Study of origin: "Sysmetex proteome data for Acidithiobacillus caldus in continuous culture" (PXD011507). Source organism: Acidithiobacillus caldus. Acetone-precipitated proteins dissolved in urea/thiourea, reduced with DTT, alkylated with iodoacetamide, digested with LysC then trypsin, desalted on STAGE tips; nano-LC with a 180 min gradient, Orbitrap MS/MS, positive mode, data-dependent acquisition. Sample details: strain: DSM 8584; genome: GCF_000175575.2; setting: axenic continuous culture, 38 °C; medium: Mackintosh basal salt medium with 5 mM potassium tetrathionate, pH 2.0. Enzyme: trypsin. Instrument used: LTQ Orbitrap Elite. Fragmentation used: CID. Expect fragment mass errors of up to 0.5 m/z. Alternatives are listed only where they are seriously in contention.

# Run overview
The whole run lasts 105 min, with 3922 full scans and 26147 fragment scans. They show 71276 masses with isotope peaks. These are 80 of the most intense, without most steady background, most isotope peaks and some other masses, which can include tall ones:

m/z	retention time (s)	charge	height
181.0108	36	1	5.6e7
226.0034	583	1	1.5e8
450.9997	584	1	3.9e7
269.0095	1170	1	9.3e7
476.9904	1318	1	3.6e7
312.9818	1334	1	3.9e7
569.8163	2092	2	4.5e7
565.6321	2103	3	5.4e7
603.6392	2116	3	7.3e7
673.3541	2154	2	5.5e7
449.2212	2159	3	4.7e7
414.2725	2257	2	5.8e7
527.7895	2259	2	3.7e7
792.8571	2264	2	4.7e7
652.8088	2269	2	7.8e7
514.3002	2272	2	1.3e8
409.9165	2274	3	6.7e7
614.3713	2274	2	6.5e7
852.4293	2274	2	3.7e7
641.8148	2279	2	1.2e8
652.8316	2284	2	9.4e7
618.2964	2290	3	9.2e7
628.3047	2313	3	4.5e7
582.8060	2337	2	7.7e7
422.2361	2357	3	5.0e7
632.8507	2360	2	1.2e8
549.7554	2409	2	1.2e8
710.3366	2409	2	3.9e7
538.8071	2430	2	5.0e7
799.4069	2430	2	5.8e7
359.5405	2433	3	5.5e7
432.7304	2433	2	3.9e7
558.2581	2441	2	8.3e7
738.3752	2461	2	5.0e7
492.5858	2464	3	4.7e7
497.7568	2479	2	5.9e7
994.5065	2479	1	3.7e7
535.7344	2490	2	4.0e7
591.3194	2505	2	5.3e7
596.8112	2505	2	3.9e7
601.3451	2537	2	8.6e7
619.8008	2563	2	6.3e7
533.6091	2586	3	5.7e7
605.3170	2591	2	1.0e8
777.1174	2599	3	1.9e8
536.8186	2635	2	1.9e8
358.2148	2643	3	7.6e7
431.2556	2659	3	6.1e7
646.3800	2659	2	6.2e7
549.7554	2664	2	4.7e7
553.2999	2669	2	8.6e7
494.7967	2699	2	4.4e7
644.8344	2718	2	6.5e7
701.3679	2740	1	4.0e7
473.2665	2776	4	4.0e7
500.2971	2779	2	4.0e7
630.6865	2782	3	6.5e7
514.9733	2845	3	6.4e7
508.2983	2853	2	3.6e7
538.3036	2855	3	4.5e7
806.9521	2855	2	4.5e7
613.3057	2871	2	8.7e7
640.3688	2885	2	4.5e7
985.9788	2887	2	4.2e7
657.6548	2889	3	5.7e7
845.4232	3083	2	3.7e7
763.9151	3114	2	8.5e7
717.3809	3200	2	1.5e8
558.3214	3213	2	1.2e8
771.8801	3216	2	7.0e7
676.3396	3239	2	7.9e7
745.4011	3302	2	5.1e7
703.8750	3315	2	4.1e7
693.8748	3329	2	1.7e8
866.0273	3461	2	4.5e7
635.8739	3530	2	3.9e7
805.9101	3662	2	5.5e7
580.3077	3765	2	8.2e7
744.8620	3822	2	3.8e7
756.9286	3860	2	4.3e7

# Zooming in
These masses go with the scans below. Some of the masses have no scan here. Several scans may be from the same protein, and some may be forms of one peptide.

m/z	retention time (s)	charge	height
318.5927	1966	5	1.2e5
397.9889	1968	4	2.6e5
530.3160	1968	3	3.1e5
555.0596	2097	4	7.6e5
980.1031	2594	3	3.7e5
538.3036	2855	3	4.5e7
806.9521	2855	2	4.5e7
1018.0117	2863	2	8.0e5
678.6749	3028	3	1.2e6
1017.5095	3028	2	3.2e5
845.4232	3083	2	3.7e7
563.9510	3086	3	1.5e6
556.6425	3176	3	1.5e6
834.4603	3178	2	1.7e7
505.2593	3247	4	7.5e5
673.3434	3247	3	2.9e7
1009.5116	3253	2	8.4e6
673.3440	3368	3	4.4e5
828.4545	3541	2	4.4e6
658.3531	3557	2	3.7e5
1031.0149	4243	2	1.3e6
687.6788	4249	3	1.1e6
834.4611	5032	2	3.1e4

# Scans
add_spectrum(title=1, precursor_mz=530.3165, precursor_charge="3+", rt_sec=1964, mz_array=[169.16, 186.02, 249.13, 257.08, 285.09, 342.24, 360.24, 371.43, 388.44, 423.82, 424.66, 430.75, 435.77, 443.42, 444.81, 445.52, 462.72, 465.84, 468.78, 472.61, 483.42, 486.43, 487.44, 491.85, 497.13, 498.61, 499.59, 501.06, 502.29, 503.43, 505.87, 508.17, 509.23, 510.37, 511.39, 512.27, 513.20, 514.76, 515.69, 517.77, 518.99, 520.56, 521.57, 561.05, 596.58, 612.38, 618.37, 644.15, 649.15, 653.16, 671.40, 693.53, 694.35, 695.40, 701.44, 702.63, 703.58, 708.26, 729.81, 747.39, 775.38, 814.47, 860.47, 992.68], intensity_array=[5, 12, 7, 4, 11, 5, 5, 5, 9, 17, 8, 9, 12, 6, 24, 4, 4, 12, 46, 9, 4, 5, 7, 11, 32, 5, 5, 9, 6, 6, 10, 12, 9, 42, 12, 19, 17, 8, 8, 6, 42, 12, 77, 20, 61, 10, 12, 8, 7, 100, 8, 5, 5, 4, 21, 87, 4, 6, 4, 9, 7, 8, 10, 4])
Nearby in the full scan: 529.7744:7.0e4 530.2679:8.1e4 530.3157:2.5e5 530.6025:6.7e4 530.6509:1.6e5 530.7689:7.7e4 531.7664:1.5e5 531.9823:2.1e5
Candidate sequences: {"GQVLAKPGSIKPHTR": "almost certain"}
Protein: Elongation factor Tu (tuf, A0A1E7YQP0)
Interpreted peaks: {"b2": 186.02, "a3": 257.08, "b3": 285.09, "y12^3": 435.77, "y13^3": 468.78, "b14^3": 472.61, "y9^2": 497.13, "y4": 510.37, "y4 13C": 511.39, "y10^2": 561.05, "y11^2": 596.58, "y12^2": 653.16, "b7": 694.35, "y13^2": 702.63, "y9": 992.68}

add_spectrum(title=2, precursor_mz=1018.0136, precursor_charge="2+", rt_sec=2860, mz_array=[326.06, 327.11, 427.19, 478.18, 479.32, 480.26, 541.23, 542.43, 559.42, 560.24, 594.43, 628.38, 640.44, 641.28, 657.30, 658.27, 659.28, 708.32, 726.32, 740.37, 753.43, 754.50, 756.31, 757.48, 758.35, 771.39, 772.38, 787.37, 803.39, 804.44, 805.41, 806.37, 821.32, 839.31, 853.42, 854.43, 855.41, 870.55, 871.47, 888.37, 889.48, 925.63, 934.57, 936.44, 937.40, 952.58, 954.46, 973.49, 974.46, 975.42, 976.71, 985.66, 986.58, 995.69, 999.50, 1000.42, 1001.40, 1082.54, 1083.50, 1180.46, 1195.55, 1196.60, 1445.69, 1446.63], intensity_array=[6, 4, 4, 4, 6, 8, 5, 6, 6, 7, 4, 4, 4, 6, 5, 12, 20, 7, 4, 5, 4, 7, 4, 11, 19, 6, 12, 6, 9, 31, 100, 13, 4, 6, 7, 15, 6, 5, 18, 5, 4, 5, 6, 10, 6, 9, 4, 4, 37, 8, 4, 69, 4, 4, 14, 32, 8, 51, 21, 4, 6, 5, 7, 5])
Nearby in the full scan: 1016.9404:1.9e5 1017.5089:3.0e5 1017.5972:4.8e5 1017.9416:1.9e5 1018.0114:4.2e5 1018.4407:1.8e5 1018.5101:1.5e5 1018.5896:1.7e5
Candidate sequences: {"LAAAM(+15.99)DSYIPMPERPIDK as its M+1 isotope": "almost certain"}
Protein: Elongation factor Tu (tuf, A0A1E7YQP0)
Interpreted peaks: {"y5": 628.38, "b7-H2O": 658.27, "b7-NH3": 659.28, "y6-NH3": 740.37, "y6": 757.48, "b8-H2O": 821.32, "b8": 839.31, "y7": 854.43, "y7 13C": 855.41, "y16^2": 925.63, "b9-H2O": 934.57, "b9": 952.58, "y8": 985.66, "y8 13C": 986.58, "y9": 1082.54, "y9 13C": 1083.50, "b11": 1180.46, "y10": 1195.55, "y10 13C": 1196.60, "y12": 1445.69, "y12 13C": 1446.63}

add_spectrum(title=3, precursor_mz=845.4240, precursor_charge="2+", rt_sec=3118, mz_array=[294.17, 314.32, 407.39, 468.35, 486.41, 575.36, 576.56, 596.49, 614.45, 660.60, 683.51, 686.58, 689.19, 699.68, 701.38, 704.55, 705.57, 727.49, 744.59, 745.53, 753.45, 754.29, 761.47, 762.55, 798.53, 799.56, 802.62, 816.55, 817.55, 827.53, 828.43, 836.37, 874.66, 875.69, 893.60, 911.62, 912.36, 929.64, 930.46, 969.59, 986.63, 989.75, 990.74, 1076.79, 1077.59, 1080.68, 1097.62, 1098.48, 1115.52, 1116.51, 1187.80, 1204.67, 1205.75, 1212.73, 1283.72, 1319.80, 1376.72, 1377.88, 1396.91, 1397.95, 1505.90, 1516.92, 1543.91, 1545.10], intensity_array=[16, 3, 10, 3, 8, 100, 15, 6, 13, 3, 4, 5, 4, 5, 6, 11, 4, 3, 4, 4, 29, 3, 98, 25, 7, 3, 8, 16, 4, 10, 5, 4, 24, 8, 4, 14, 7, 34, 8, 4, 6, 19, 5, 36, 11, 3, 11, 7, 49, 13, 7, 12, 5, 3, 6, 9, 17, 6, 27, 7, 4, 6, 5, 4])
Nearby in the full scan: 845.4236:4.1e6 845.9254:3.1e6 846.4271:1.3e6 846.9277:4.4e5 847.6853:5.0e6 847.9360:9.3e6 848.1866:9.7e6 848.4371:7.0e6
Candidate sequences: {"ALEGDQSDIGEPAIFK": "almost certain"}
Protein: Elongation factor Tu (tuf, A0A1E7YQP0)
Interpreted peaks: {"y2": 294.17, "b3": 314.32, "y3": 407.39, "b5-H2O": 468.35, "b5": 486.41, "y5": 575.36, "y5 13C": 576.56, "b6-H2O": 596.49, "b6": 614.45, "y12^2": 660.60, "b7-H2O": 683.51, "y6-H2O": 686.58, "y13^2": 689.19, "b7": 701.38, "y6": 704.55, "y6 13C": 705.57, "y14^2": 753.45, "y7": 761.47, "y7 13C": 762.55, "b8-H2O": 798.53, "b8": 816.55, "b8 13C": 817.55, "y8": 874.66, "y8 13C": 875.69, "b9-H2O": 911.62, "b9": 929.64, "b9 13C": 930.46, "b10-NH3": 969.59, "b10": 986.63, "y9": 989.75, "y9 13C": 990.74, "y10": 1076.79, "y10 13C": 1077.59, "b11-H2O": 1097.62, "b11": 1115.52, "b11 13C": 1116.51, "y11-NH3": 1187.80, "y11": 1204.67, "y11 13C": 1205.75, "b12": 1212.73, "b13": 1283.72, "y12": 1319.80, "y13": 1376.72, "y13 13C": 1377.88, "b14": 1396.91, "b14 13C": 1397.95, "y14": 1505.90, "b15": 1543.91, "b15 13C": 1545.10}

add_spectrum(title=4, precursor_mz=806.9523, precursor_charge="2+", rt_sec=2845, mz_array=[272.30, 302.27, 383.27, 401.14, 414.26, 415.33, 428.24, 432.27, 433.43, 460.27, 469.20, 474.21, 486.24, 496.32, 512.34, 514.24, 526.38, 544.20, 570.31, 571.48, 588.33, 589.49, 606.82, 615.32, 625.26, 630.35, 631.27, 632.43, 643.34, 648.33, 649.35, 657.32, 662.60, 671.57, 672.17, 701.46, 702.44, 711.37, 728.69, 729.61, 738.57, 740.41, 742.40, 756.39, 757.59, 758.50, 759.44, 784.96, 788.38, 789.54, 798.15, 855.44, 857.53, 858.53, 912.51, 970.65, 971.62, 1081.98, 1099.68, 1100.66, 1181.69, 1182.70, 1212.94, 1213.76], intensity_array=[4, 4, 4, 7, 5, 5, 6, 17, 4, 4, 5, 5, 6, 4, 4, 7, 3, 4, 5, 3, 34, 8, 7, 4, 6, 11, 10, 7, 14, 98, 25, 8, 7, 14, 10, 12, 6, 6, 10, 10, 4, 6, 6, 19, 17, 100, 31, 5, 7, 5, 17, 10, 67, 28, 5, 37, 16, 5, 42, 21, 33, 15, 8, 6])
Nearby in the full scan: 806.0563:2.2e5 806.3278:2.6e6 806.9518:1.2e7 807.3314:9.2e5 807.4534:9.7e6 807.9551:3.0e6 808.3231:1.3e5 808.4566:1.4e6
Candidate sequences: {"VGDEIEIVGLRPTSK": "almost certain"}
Protein: Elongation factor Tu (tuf, A0A1E7YQP0)
Interpreted peaks: {"b3": 272.30, "b4-H2O": 383.27, "b4": 401.14, "y4-H2O": 414.26, "y4-NH3": 415.33, "y4": 432.27, "y4 13C": 433.43, "a5": 486.24, "b5-H2O": 496.32, "b5": 514.24, "y5-H2O": 570.31, "y5": 588.33, "y5 13C": 589.49, "a6": 615.32, "b6-H2O": 625.26, "b6": 643.34, "y12^2": 671.57, "y6": 701.46, "y6 13C": 702.44, "y7-H2O": 740.41, "b7": 756.39, "y7": 758.50, "y7 13C": 759.44, "parent-H2O^2": 798.15, "b8": 855.44, "y8": 857.53, "y8 13C": 858.53, "b9": 912.51, "y9": 970.65, "y9 13C": 971.62, "y10": 1099.68, "y10 13C": 1100.66, "b11": 1181.69, "b11 13C": 1182.70, "y11": 1212.94, "y11 13C": 1213.76}

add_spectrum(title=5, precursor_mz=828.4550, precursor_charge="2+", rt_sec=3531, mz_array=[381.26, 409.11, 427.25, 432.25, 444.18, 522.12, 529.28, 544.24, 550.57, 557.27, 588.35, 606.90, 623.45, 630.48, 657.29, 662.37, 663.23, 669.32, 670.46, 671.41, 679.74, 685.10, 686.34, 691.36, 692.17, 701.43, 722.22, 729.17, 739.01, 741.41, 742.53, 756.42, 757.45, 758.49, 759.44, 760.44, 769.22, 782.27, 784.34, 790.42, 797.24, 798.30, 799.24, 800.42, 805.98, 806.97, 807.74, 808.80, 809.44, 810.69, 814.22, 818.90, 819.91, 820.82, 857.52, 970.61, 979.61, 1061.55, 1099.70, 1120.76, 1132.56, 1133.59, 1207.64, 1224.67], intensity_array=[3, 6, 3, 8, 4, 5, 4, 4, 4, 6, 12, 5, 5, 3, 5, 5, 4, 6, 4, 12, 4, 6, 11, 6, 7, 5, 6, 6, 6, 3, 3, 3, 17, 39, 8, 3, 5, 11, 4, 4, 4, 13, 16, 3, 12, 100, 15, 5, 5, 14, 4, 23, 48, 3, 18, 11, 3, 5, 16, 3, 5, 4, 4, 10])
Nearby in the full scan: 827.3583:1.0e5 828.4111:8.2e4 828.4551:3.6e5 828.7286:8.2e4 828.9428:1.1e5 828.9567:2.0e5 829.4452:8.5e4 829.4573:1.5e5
Relative to scan 4, this peptide measures about 43.01 Da heavier. Recurring here: scan 4's y4, y5, y6, y7, y8, y9, y10 and y12^2. Shifted by that mass: scan 4's b4 to 444.18, b5 to 557.27, b6 to 686.34, b7 to 799.24, b11 to 1224.67.
Candidate sequences: {"(+43.01)-VGDEIEIVGLRPTSK": "highly likely"}
Protein: Elongation factor Tu (tuf, A0A1E7YQP0)
Interpreted peaks: {"y4": 432.25, "b4": 444.18, "a5": 529.28, "b5": 557.27, "y5": 588.35, "y11^2": 606.90, "y12^2": 671.41, "b6": 686.34, "y6": 701.43, "y7-NH3": 741.41, "y14^2": 757.45, "y7": 758.49, "y7 13C": 759.44, "b7": 799.24, "b7 13C": 800.42, "parent-H2O^2": 819.91, "y8": 857.52, "y9": 970.61, "y10": 1099.70, "b11-NH3": 1207.64, "b11": 1224.67}

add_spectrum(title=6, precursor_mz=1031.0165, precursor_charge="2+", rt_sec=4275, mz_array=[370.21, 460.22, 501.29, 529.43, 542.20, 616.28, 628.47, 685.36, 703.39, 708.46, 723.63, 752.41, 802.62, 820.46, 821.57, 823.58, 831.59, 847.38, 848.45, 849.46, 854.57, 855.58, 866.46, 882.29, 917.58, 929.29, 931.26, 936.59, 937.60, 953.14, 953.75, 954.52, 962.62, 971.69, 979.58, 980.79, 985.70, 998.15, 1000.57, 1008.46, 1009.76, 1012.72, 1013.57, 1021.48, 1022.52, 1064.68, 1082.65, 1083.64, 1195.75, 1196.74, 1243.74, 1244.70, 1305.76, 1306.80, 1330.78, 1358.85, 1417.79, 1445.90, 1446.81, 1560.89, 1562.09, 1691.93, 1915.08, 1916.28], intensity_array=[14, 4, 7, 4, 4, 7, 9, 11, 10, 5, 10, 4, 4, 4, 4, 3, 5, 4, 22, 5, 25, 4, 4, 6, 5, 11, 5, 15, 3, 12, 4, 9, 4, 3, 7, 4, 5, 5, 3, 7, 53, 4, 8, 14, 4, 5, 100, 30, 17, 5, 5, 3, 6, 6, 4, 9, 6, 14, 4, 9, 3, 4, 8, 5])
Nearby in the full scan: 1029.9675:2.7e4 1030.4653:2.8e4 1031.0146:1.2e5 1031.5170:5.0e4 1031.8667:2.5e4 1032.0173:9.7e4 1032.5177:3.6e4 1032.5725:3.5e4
Candidate sequences: {"(+43.01)-LAAAMDSYIPMPERPIDK": "highly likely"}
Protein: Elongation factor Tu (tuf, A0A1E7YQP0)
Interpreted peaks: {"b4": 370.21, "b5": 501.29, "b6": 616.28, "y5": 628.47, "b7-H2O": 685.36, "b7": 703.39, "y12^2": 723.63, "b8-H2O": 848.45, "y7": 854.57, "y7 13C": 855.58, "b8": 866.46, "y16^2": 917.58, "y17^2": 953.14, "b9": 979.58, "y8": 985.70, "y9-H2O": 1064.68, "y9": 1082.65, "y9 13C": 1083.64, "y10": 1195.75, "y10 13C": 1196.74, "y11": 1358.85, "y12": 1445.90, "y12 13C": 1446.81, "y13": 1560.89, "y14": 1691.93, "b17": 1915.08, "b17 13C": 1916.28}

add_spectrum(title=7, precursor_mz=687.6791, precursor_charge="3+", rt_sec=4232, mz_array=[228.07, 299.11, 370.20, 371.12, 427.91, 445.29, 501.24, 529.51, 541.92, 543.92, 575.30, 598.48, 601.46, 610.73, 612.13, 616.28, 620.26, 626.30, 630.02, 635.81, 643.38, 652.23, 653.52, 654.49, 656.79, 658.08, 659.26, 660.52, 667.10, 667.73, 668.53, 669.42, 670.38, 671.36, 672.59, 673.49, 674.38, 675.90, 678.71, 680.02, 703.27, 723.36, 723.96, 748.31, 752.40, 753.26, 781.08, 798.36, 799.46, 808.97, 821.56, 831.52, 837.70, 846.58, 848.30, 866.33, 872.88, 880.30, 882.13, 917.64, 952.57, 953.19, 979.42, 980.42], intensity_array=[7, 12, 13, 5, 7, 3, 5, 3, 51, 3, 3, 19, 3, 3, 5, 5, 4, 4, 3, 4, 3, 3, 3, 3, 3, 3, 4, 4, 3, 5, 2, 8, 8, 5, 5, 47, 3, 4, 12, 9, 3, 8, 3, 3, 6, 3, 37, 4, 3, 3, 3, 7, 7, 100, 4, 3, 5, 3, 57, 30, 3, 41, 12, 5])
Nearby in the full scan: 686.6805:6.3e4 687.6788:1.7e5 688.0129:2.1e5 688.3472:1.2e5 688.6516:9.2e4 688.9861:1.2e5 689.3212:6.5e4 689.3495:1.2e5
The same neutral mass as scan 6, at another charge. Shared peaks include scan 6's b5, b6, b7, b8, b9, y12^2, y16^2 and y17^2.
Candidate sequences: {"(+43.01)-LAAAMDSYIPMPERPIDK": "highly likely"}
Protein: Elongation factor Tu (tuf, A0A1E7YQP0)
Interpreted peaks: {"b2": 228.07, "b3": 299.11, "b4": 370.20, "b4 13C": 371.12, "b5": 501.24, "y9^2": 541.92, "y10^2": 598.48, "b6": 616.28, "y11^2": 680.02, "b7": 703.27, "y12^2": 723.36, "y13^2": 781.08, "y14^2": 846.58, "b8-H2O": 848.30, "b8": 866.33, "y15^2": 882.13, "y16^2": 917.64, "y17^2": 953.19, "b9": 979.42, "b9 13C": 980.42}

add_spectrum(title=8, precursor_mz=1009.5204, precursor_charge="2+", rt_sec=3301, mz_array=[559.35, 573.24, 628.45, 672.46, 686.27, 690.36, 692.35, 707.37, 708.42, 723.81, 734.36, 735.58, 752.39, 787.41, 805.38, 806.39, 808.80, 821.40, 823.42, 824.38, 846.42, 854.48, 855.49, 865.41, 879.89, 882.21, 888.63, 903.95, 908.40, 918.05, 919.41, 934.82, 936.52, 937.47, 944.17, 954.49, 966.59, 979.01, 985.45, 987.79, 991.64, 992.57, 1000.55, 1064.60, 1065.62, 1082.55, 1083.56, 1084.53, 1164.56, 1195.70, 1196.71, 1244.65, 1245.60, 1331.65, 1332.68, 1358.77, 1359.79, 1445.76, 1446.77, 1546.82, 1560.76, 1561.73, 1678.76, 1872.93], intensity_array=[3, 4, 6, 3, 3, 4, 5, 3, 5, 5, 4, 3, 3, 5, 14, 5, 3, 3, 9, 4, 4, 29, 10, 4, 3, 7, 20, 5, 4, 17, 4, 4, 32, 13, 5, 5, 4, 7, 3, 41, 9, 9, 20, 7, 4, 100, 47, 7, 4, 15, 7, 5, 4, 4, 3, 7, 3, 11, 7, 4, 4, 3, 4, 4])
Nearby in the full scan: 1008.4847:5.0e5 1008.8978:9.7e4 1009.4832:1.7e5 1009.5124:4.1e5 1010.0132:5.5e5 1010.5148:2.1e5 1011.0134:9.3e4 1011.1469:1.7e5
Against scan 7, the neutral mass is about 42.99 Da lighter. The peaks in common include that scan's y14^2. Moved by the same mass: scan 7's b6 to 573.24, b8 to 823.42, b9 to 936.52.
Candidate sequences: {"LAAAMDSYIPMPERPIDK": "highly likely"}
Protein: Elongation factor Tu (tuf, A0A1E7YQP0)
Interpreted peaks: {"b6": 573.24, "y5": 628.45, "b8-H2O": 805.38, "b8": 823.42, "b8 13C": 824.38, "y14^2": 846.42, "y7": 854.48, "y7 13C": 855.49, "b9": 936.52, "b9 13C": 937.47, "y8": 985.45, "parent-H2O^2": 1000.55, "y9-H2O": 1064.60, "y9": 1082.55, "y9 13C": 1083.56, "b11": 1164.56, "y10": 1195.70, "y10 13C": 1196.71, "b12-NH3": 1244.65, "b12-NH3 13C": 1245.60, "y11": 1358.77, "y11 13C": 1359.79, "y12": 1445.76, "y12 13C": 1446.77, "b14": 1546.82, "y13": 1560.76, "y13 13C": 1561.73}

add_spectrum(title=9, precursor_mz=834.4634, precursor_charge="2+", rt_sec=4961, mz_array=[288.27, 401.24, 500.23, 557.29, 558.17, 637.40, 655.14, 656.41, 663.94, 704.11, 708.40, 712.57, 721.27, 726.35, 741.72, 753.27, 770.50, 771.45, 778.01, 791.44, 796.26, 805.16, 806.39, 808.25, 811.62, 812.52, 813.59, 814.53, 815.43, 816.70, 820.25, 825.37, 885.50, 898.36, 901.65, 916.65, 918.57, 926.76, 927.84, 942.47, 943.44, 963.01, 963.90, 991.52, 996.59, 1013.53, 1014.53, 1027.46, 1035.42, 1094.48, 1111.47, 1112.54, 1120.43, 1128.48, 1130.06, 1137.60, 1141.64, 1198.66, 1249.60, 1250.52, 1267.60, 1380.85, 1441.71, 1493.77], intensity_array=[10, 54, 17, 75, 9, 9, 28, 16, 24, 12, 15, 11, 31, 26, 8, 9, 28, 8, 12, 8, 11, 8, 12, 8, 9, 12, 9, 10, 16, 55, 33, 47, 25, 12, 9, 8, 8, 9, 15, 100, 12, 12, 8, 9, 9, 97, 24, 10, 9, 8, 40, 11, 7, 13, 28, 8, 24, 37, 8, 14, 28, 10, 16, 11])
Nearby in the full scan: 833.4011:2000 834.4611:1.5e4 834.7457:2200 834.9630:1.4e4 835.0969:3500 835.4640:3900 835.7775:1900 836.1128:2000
Candidate sequences: {"ILDQGQAGDNVGVLLR": "almost certain"}
Protein: Elongation factor Tu (tuf, A0A1E7YQP0)
Interpreted peaks: {"y2": 288.27, "y3": 401.24, "y4": 500.23, "y5": 557.29, "y5 13C": 558.17, "y6": 656.41, "y13^2": 663.94, "b7-H2O": 708.40, "y14^2": 721.27, "b7": 726.35, "y7": 770.50, "y7 13C": 771.45, "y15^2": 778.01, "parent-H2O^2": 825.37, "y8": 885.50, "b9": 898.36, "y9": 942.47, "y9 13C": 943.44, "y10": 1013.53, "y10 13C": 1014.53, "b11-NH3": 1094.48, "b11": 1111.47, "b11 13C": 1112.54, "y11": 1141.64, "y12": 1198.66, "b13-H2O": 1249.60, "b13-NH3": 1250.52, "b13": 1267.60, "y14": 1441.71, "b15": 1493.77}

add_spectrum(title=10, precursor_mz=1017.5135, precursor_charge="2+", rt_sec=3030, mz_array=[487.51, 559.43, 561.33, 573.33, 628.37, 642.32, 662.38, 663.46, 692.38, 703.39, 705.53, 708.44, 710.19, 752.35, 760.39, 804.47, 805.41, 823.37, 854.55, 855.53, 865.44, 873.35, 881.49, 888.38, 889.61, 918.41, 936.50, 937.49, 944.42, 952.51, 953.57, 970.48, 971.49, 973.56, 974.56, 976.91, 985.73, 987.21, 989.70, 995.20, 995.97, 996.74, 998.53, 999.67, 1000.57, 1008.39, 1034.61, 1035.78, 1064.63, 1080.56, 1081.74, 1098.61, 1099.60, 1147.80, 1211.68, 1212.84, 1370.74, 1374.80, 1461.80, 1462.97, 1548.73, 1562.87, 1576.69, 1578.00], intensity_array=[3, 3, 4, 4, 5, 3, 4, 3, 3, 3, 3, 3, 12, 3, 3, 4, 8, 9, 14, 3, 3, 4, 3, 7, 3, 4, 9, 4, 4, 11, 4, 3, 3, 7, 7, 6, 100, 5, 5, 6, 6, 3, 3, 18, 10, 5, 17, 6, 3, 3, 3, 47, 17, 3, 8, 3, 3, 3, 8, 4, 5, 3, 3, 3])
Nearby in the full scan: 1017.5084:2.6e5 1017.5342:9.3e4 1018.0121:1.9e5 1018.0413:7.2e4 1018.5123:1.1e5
Compared with scan 8, the neutral mass is about 15.99 Da heavier. Recurring here: that scan's b6, b8, b9, y5 and y7. Shifted by that mass: that scan's b14 to 1562.87, y9 to 1098.61, y10 to 1211.68, y11 to 1374.80, y12 to 1461.80.
Candidate sequences: {"LAAAMDSYIPM(+15.99)PERPIDK": "almost certain"}
Protein: Elongation factor Tu (tuf, A0A1E7YQP0)
Interpreted peaks: {"b6": 573.33, "y5": 628.37, "b7-H2O": 642.32, "b8-H2O": 805.41, "b8": 823.37, "y7": 854.55, "y7 13C": 855.53, "b9-H2O": 918.41, "b9": 936.50, "b9 13C": 937.49, "y9-H2O": 1080.56, "y9-H2O 13C": 1081.74, "y9": 1098.61, "y9 13C": 1099.60, "y10": 1211.68, "y10 13C": 1212.84, "y11": 1374.80, "y12": 1461.80, "y12 13C": 1462.97, "b14": 1562.87}

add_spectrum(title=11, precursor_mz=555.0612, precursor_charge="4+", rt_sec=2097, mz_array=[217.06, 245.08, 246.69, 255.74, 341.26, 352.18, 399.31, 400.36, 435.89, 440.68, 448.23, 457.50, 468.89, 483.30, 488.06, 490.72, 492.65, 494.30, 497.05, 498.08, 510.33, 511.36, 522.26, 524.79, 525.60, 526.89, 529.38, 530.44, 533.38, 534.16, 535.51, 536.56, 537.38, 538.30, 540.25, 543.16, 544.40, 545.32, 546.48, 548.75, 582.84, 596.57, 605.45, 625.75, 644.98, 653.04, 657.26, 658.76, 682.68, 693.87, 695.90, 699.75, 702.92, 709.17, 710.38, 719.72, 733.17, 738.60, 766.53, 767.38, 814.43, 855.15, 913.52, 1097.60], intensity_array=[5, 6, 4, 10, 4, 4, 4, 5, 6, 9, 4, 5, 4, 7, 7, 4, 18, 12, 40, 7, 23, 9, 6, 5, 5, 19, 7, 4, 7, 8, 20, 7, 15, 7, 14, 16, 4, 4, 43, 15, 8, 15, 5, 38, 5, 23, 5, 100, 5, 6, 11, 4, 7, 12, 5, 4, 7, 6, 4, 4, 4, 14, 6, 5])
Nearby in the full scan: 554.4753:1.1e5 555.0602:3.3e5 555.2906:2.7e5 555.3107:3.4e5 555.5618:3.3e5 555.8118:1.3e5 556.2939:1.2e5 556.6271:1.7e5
Against scan 1, the neutral mass is about 628.29 Da heavier. Recurring here: scan 1's y4, y9^2 and y11^2. Moved by the same mass: scan 1's b2 to 814.43 (b7 here), b3 to 913.52 (b8 here).
Candidate sequences: {"DEVERGQVLAKPGSIKPHTR": "almost certain"}
Protein: Elongation factor Tu (tuf, A0A1E7YQP0)
Interpreted peaks: {"a2": 217.06, "b2": 245.08, "y4^2": 255.74, "y9^2": 497.05, "y4": 510.33, "y4 13C": 511.36, "b10-H2O^2": 540.25, "y11^2": 596.57, "y17^3": 625.75, "y12^2 or b12-H2O^2": 653.04, "y18^3": 658.76, "y14^2": 766.53, "b7": 814.43, "b8": 913.52, "b10": 1097.60}

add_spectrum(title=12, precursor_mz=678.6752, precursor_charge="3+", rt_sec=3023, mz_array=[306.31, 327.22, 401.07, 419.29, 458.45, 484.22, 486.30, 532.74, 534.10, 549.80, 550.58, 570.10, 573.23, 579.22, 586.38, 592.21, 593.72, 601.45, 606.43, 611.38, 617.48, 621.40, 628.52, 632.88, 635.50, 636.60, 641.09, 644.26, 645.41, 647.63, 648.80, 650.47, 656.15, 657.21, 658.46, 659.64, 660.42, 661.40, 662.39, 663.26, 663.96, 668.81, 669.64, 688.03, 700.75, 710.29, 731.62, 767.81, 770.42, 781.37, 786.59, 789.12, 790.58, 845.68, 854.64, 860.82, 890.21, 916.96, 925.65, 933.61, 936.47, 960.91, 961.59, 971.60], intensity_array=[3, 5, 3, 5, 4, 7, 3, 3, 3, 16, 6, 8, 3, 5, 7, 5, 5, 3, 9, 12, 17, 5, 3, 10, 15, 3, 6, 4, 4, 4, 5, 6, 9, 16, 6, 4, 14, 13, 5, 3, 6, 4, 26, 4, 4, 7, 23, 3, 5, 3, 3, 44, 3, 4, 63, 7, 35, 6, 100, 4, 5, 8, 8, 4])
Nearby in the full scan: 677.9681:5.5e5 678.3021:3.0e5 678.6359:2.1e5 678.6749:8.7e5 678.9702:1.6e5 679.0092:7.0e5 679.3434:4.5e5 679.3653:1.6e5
The same neutral mass as scan 10, at another charge and at about the same time. The peaks in common include that scan's b6, b9 and y5.
Candidate sequences: {"LAAAMDSYIPM(+15.99)PERPIDK": "almost certain"}
Protein: Elongation factor Tu (tuf, A0A1E7YQP0)
Interpreted peaks: {"b4": 327.22, "y9^2": 549.80, "y14^3": 570.10, "b6": 573.23, "y10^2": 606.43, "y5-NH3 or y16-H2O^3": 611.38, "y16^3": 617.48, "y5": 628.52, "b7": 660.42, "y11^2": 688.03, "y12^2": 731.62, "y13^2": 789.12, "y14^2 or y7": 854.64, "y15^2": 890.21, "y16^2": 925.65, "b9": 936.47, "y17^2": 960.91}

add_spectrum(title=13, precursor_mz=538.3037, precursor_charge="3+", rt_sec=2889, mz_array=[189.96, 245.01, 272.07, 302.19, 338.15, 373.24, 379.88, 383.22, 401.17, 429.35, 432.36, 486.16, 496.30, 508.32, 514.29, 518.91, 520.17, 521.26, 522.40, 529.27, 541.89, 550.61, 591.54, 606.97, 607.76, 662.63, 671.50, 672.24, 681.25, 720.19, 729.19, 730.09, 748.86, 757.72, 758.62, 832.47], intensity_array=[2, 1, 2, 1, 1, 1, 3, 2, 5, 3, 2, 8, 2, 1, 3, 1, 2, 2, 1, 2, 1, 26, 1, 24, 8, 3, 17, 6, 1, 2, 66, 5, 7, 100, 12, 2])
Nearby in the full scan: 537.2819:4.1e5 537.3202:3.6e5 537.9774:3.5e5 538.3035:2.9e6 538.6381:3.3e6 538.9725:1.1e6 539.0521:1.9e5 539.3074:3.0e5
Same neutral mass as scan 4, in a different charge state. Recurring here: scan 4's b3, b4, b5, y4 and y12^2.
Candidate sequences: {"VGDEIEIVGLRPTSK": "almost certain"}
Protein: Elongation factor Tu (tuf, A0A1E7YQP0)
Interpreted peaks: {"b3": 272.07, "y7^2": 379.88, "b4": 401.17, "y8^2": 429.35, "y4": 432.36, "y9^2": 486.16, "b5-H2O": 496.30, "b5": 514.29, "y10^2": 550.61, "y11^2": 606.97, "y12-H2O^2": 662.63, "y12^2": 671.50, "y13^2": 729.19, "y14^2": 757.72}

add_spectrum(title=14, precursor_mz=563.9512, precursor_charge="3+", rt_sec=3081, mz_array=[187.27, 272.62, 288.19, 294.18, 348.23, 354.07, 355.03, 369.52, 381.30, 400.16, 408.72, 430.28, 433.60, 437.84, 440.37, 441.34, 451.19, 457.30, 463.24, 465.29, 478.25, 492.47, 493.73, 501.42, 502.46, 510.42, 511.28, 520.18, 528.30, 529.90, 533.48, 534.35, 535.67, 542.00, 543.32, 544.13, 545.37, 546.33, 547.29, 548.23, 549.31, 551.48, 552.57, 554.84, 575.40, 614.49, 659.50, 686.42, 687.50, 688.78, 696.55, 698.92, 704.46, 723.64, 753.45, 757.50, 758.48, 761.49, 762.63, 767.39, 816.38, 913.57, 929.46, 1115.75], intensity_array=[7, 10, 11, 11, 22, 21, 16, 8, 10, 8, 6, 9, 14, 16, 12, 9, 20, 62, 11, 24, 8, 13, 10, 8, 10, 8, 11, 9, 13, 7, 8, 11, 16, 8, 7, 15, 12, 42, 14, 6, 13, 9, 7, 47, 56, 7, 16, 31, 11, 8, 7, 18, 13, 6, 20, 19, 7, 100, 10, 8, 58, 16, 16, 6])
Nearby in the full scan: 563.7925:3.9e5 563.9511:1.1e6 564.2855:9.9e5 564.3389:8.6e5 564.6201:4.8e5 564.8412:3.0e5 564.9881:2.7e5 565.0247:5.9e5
The same neutral mass as scan 3, at another charge. The peaks in common include scan 3's b9, b11, y2, y5, y6, y7, y13^2 and y14^2.
Candidate sequences: {"ALEGDQSDIGEPAIFK": "almost certain"}
Protein: Elongation factor Tu (tuf, A0A1E7YQP0)
Interpreted peaks: {"y5^2": 288.19, "y2": 294.18, "y7^2": 381.30, "b8^2": 408.72, "y8^2": 437.84, "b9^2": 465.29, "y4": 478.25, "b10^2": 493.73, "y10-H2O^2": 529.90, "b11-H2O^2": 549.31, "y5": 575.40, "b6": 614.49, "y6-H2O": 686.42, "y6-H2O 13C": 687.50, "y13^2": 688.78, "b14^2": 698.92, "y6": 704.46, "y14^2": 753.45, "y7": 761.49, "y7 13C": 762.63, "b8": 816.38, "b9": 929.46, "b11": 1115.75}

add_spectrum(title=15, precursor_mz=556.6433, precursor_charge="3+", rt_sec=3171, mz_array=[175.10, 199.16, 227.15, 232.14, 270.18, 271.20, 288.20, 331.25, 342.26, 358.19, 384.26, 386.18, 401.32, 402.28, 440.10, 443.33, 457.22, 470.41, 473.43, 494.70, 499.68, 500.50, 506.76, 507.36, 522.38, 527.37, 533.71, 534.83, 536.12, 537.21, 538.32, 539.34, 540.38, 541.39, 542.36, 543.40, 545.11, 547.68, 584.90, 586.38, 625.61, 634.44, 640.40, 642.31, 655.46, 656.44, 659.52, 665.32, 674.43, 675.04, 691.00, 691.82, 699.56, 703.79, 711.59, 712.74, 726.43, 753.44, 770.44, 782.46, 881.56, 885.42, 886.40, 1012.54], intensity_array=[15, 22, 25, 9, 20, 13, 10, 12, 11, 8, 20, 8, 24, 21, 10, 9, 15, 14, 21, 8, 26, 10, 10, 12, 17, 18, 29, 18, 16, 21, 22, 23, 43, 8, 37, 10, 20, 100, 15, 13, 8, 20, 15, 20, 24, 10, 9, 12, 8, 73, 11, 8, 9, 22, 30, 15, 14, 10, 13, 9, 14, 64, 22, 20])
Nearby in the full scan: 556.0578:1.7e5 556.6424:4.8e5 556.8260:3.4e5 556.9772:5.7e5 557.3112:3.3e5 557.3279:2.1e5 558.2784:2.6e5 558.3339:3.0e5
The same neutral mass as scan 9, in a different charge state, but 30 min earlier. Recurring here: scan 9's b7, y2, y3, y7 and y8.
Candidate sequences: {"ILDQGQAGDNVGVLLR": "almost certain"}
Protein: Elongation factor Tu (tuf, A0A1E7YQP0)
Interpreted peaks: {"y1": 175.10, "a2": 199.16, "b2": 227.15, "y2": 288.20, "b3": 342.26, "y3": 401.32, "y8^2": 443.33, "b4": 470.41, "b10^2": 506.76, "b5": 527.37, "y5-NH3": 540.38, "y5-NH3 13C": 541.39, "b11-H2O^2": 547.68, "b12^2": 584.90, "b13^2": 634.44, "b6": 655.46, "b14^2": 691.00, "b7": 726.43, "y7-NH3": 753.44, "y7": 770.44, "y8": 885.42, "y8 13C": 886.40, "b10": 1012.54}

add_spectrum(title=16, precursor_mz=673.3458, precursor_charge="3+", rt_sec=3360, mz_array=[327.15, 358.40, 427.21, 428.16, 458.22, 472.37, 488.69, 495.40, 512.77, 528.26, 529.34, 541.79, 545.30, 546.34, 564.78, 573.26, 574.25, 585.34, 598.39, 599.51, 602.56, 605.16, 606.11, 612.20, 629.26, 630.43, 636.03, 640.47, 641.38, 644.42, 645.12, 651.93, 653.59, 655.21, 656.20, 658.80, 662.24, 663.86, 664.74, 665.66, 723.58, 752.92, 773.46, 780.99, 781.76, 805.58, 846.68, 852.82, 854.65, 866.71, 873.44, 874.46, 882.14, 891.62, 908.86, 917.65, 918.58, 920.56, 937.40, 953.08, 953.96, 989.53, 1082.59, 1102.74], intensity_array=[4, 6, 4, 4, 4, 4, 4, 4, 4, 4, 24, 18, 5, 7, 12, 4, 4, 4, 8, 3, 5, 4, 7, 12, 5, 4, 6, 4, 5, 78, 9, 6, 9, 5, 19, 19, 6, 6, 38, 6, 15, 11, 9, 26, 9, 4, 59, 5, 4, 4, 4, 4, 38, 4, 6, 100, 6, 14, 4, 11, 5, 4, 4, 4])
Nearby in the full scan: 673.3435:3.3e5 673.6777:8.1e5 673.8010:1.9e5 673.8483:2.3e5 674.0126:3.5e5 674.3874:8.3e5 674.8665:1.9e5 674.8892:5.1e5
The same neutral mass as scan 8, in a different charge state. The peaks in common include that scan's b6, y9 and y14^2.
Candidate sequences: {"LAAAMDSYIPMPERPIDK": "almost certain"}
Protein: Elongation factor Tu (tuf, A0A1E7YQP0)
Interpreted peaks: {"b4": 327.15, "b5": 458.22, "y4": 472.37, "y9^2": 541.79, "y14^3": 564.78, "b6": 573.26, "y10^2": 598.39, "y16^3": 612.20, "y12^2": 723.58, "y13^2": 780.99, "y14^2": 846.68, "y15^2": 882.14, "y16^2": 917.65, "y17^2": 953.08, "y9": 1082.59}

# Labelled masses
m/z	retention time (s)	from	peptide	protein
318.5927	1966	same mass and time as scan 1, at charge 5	GQVLAKPGSIKPHTR	tuf
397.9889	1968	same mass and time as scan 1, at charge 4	GQVLAKPGSIKPHTR	tuf
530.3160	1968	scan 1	GQVLAKPGSIKPHTR	tuf
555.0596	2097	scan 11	DEVERGQVLAKPGSIKPHTR	tuf
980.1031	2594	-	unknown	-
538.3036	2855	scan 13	VGDEIEIVGLRPTSK	tuf
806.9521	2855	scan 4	VGDEIEIVGLRPTSK	tuf
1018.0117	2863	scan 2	LAAAM(+15.99)DSYIPMPERPIDK as its M+1 isotope	tuf
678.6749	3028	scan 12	LAAAMDSYIPM(+15.99)PERPIDK	tuf
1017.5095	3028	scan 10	LAAAMDSYIPM(+15.99)PERPIDK	tuf
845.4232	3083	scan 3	ALEGDQSDIGEPAIFK	tuf
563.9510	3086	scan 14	ALEGDQSDIGEPAIFK	tuf
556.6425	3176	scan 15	ILDQGQAGDNVGVLLR	tuf
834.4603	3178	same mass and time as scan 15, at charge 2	ILDQGQAGDNVGVLLR	tuf
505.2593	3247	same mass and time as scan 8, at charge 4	LAAAMDSYIPMPERPIDK	tuf
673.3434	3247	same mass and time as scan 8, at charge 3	LAAAMDSYIPMPERPIDK	tuf
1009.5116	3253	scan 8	LAAAMDSYIPMPERPIDK	tuf
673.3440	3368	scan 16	LAAAMDSYIPMPERPIDK	tuf
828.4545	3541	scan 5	(+43.01)-VGDEIEIVGLRPTSK	tuf
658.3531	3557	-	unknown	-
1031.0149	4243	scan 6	(+43.01)-LAAAMDSYIPMPERPIDK	tuf
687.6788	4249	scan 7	(+43.01)-LAAAMDSYIPMPERPIDK	tuf
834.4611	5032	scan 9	ILDQGQAGDNVGVLLR	tuf

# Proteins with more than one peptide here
- Scans 1, 2, 3, 4, 5, 6, 7, 8, 9, 10, 11, 12, 13, 14, 15 and 16: 6 peptides of Elongation factor Tu (tuf, A0A1E7YQP0). These scans cover residues 178-211, 241-255, 267-282 and 287-306 of its 396 residues.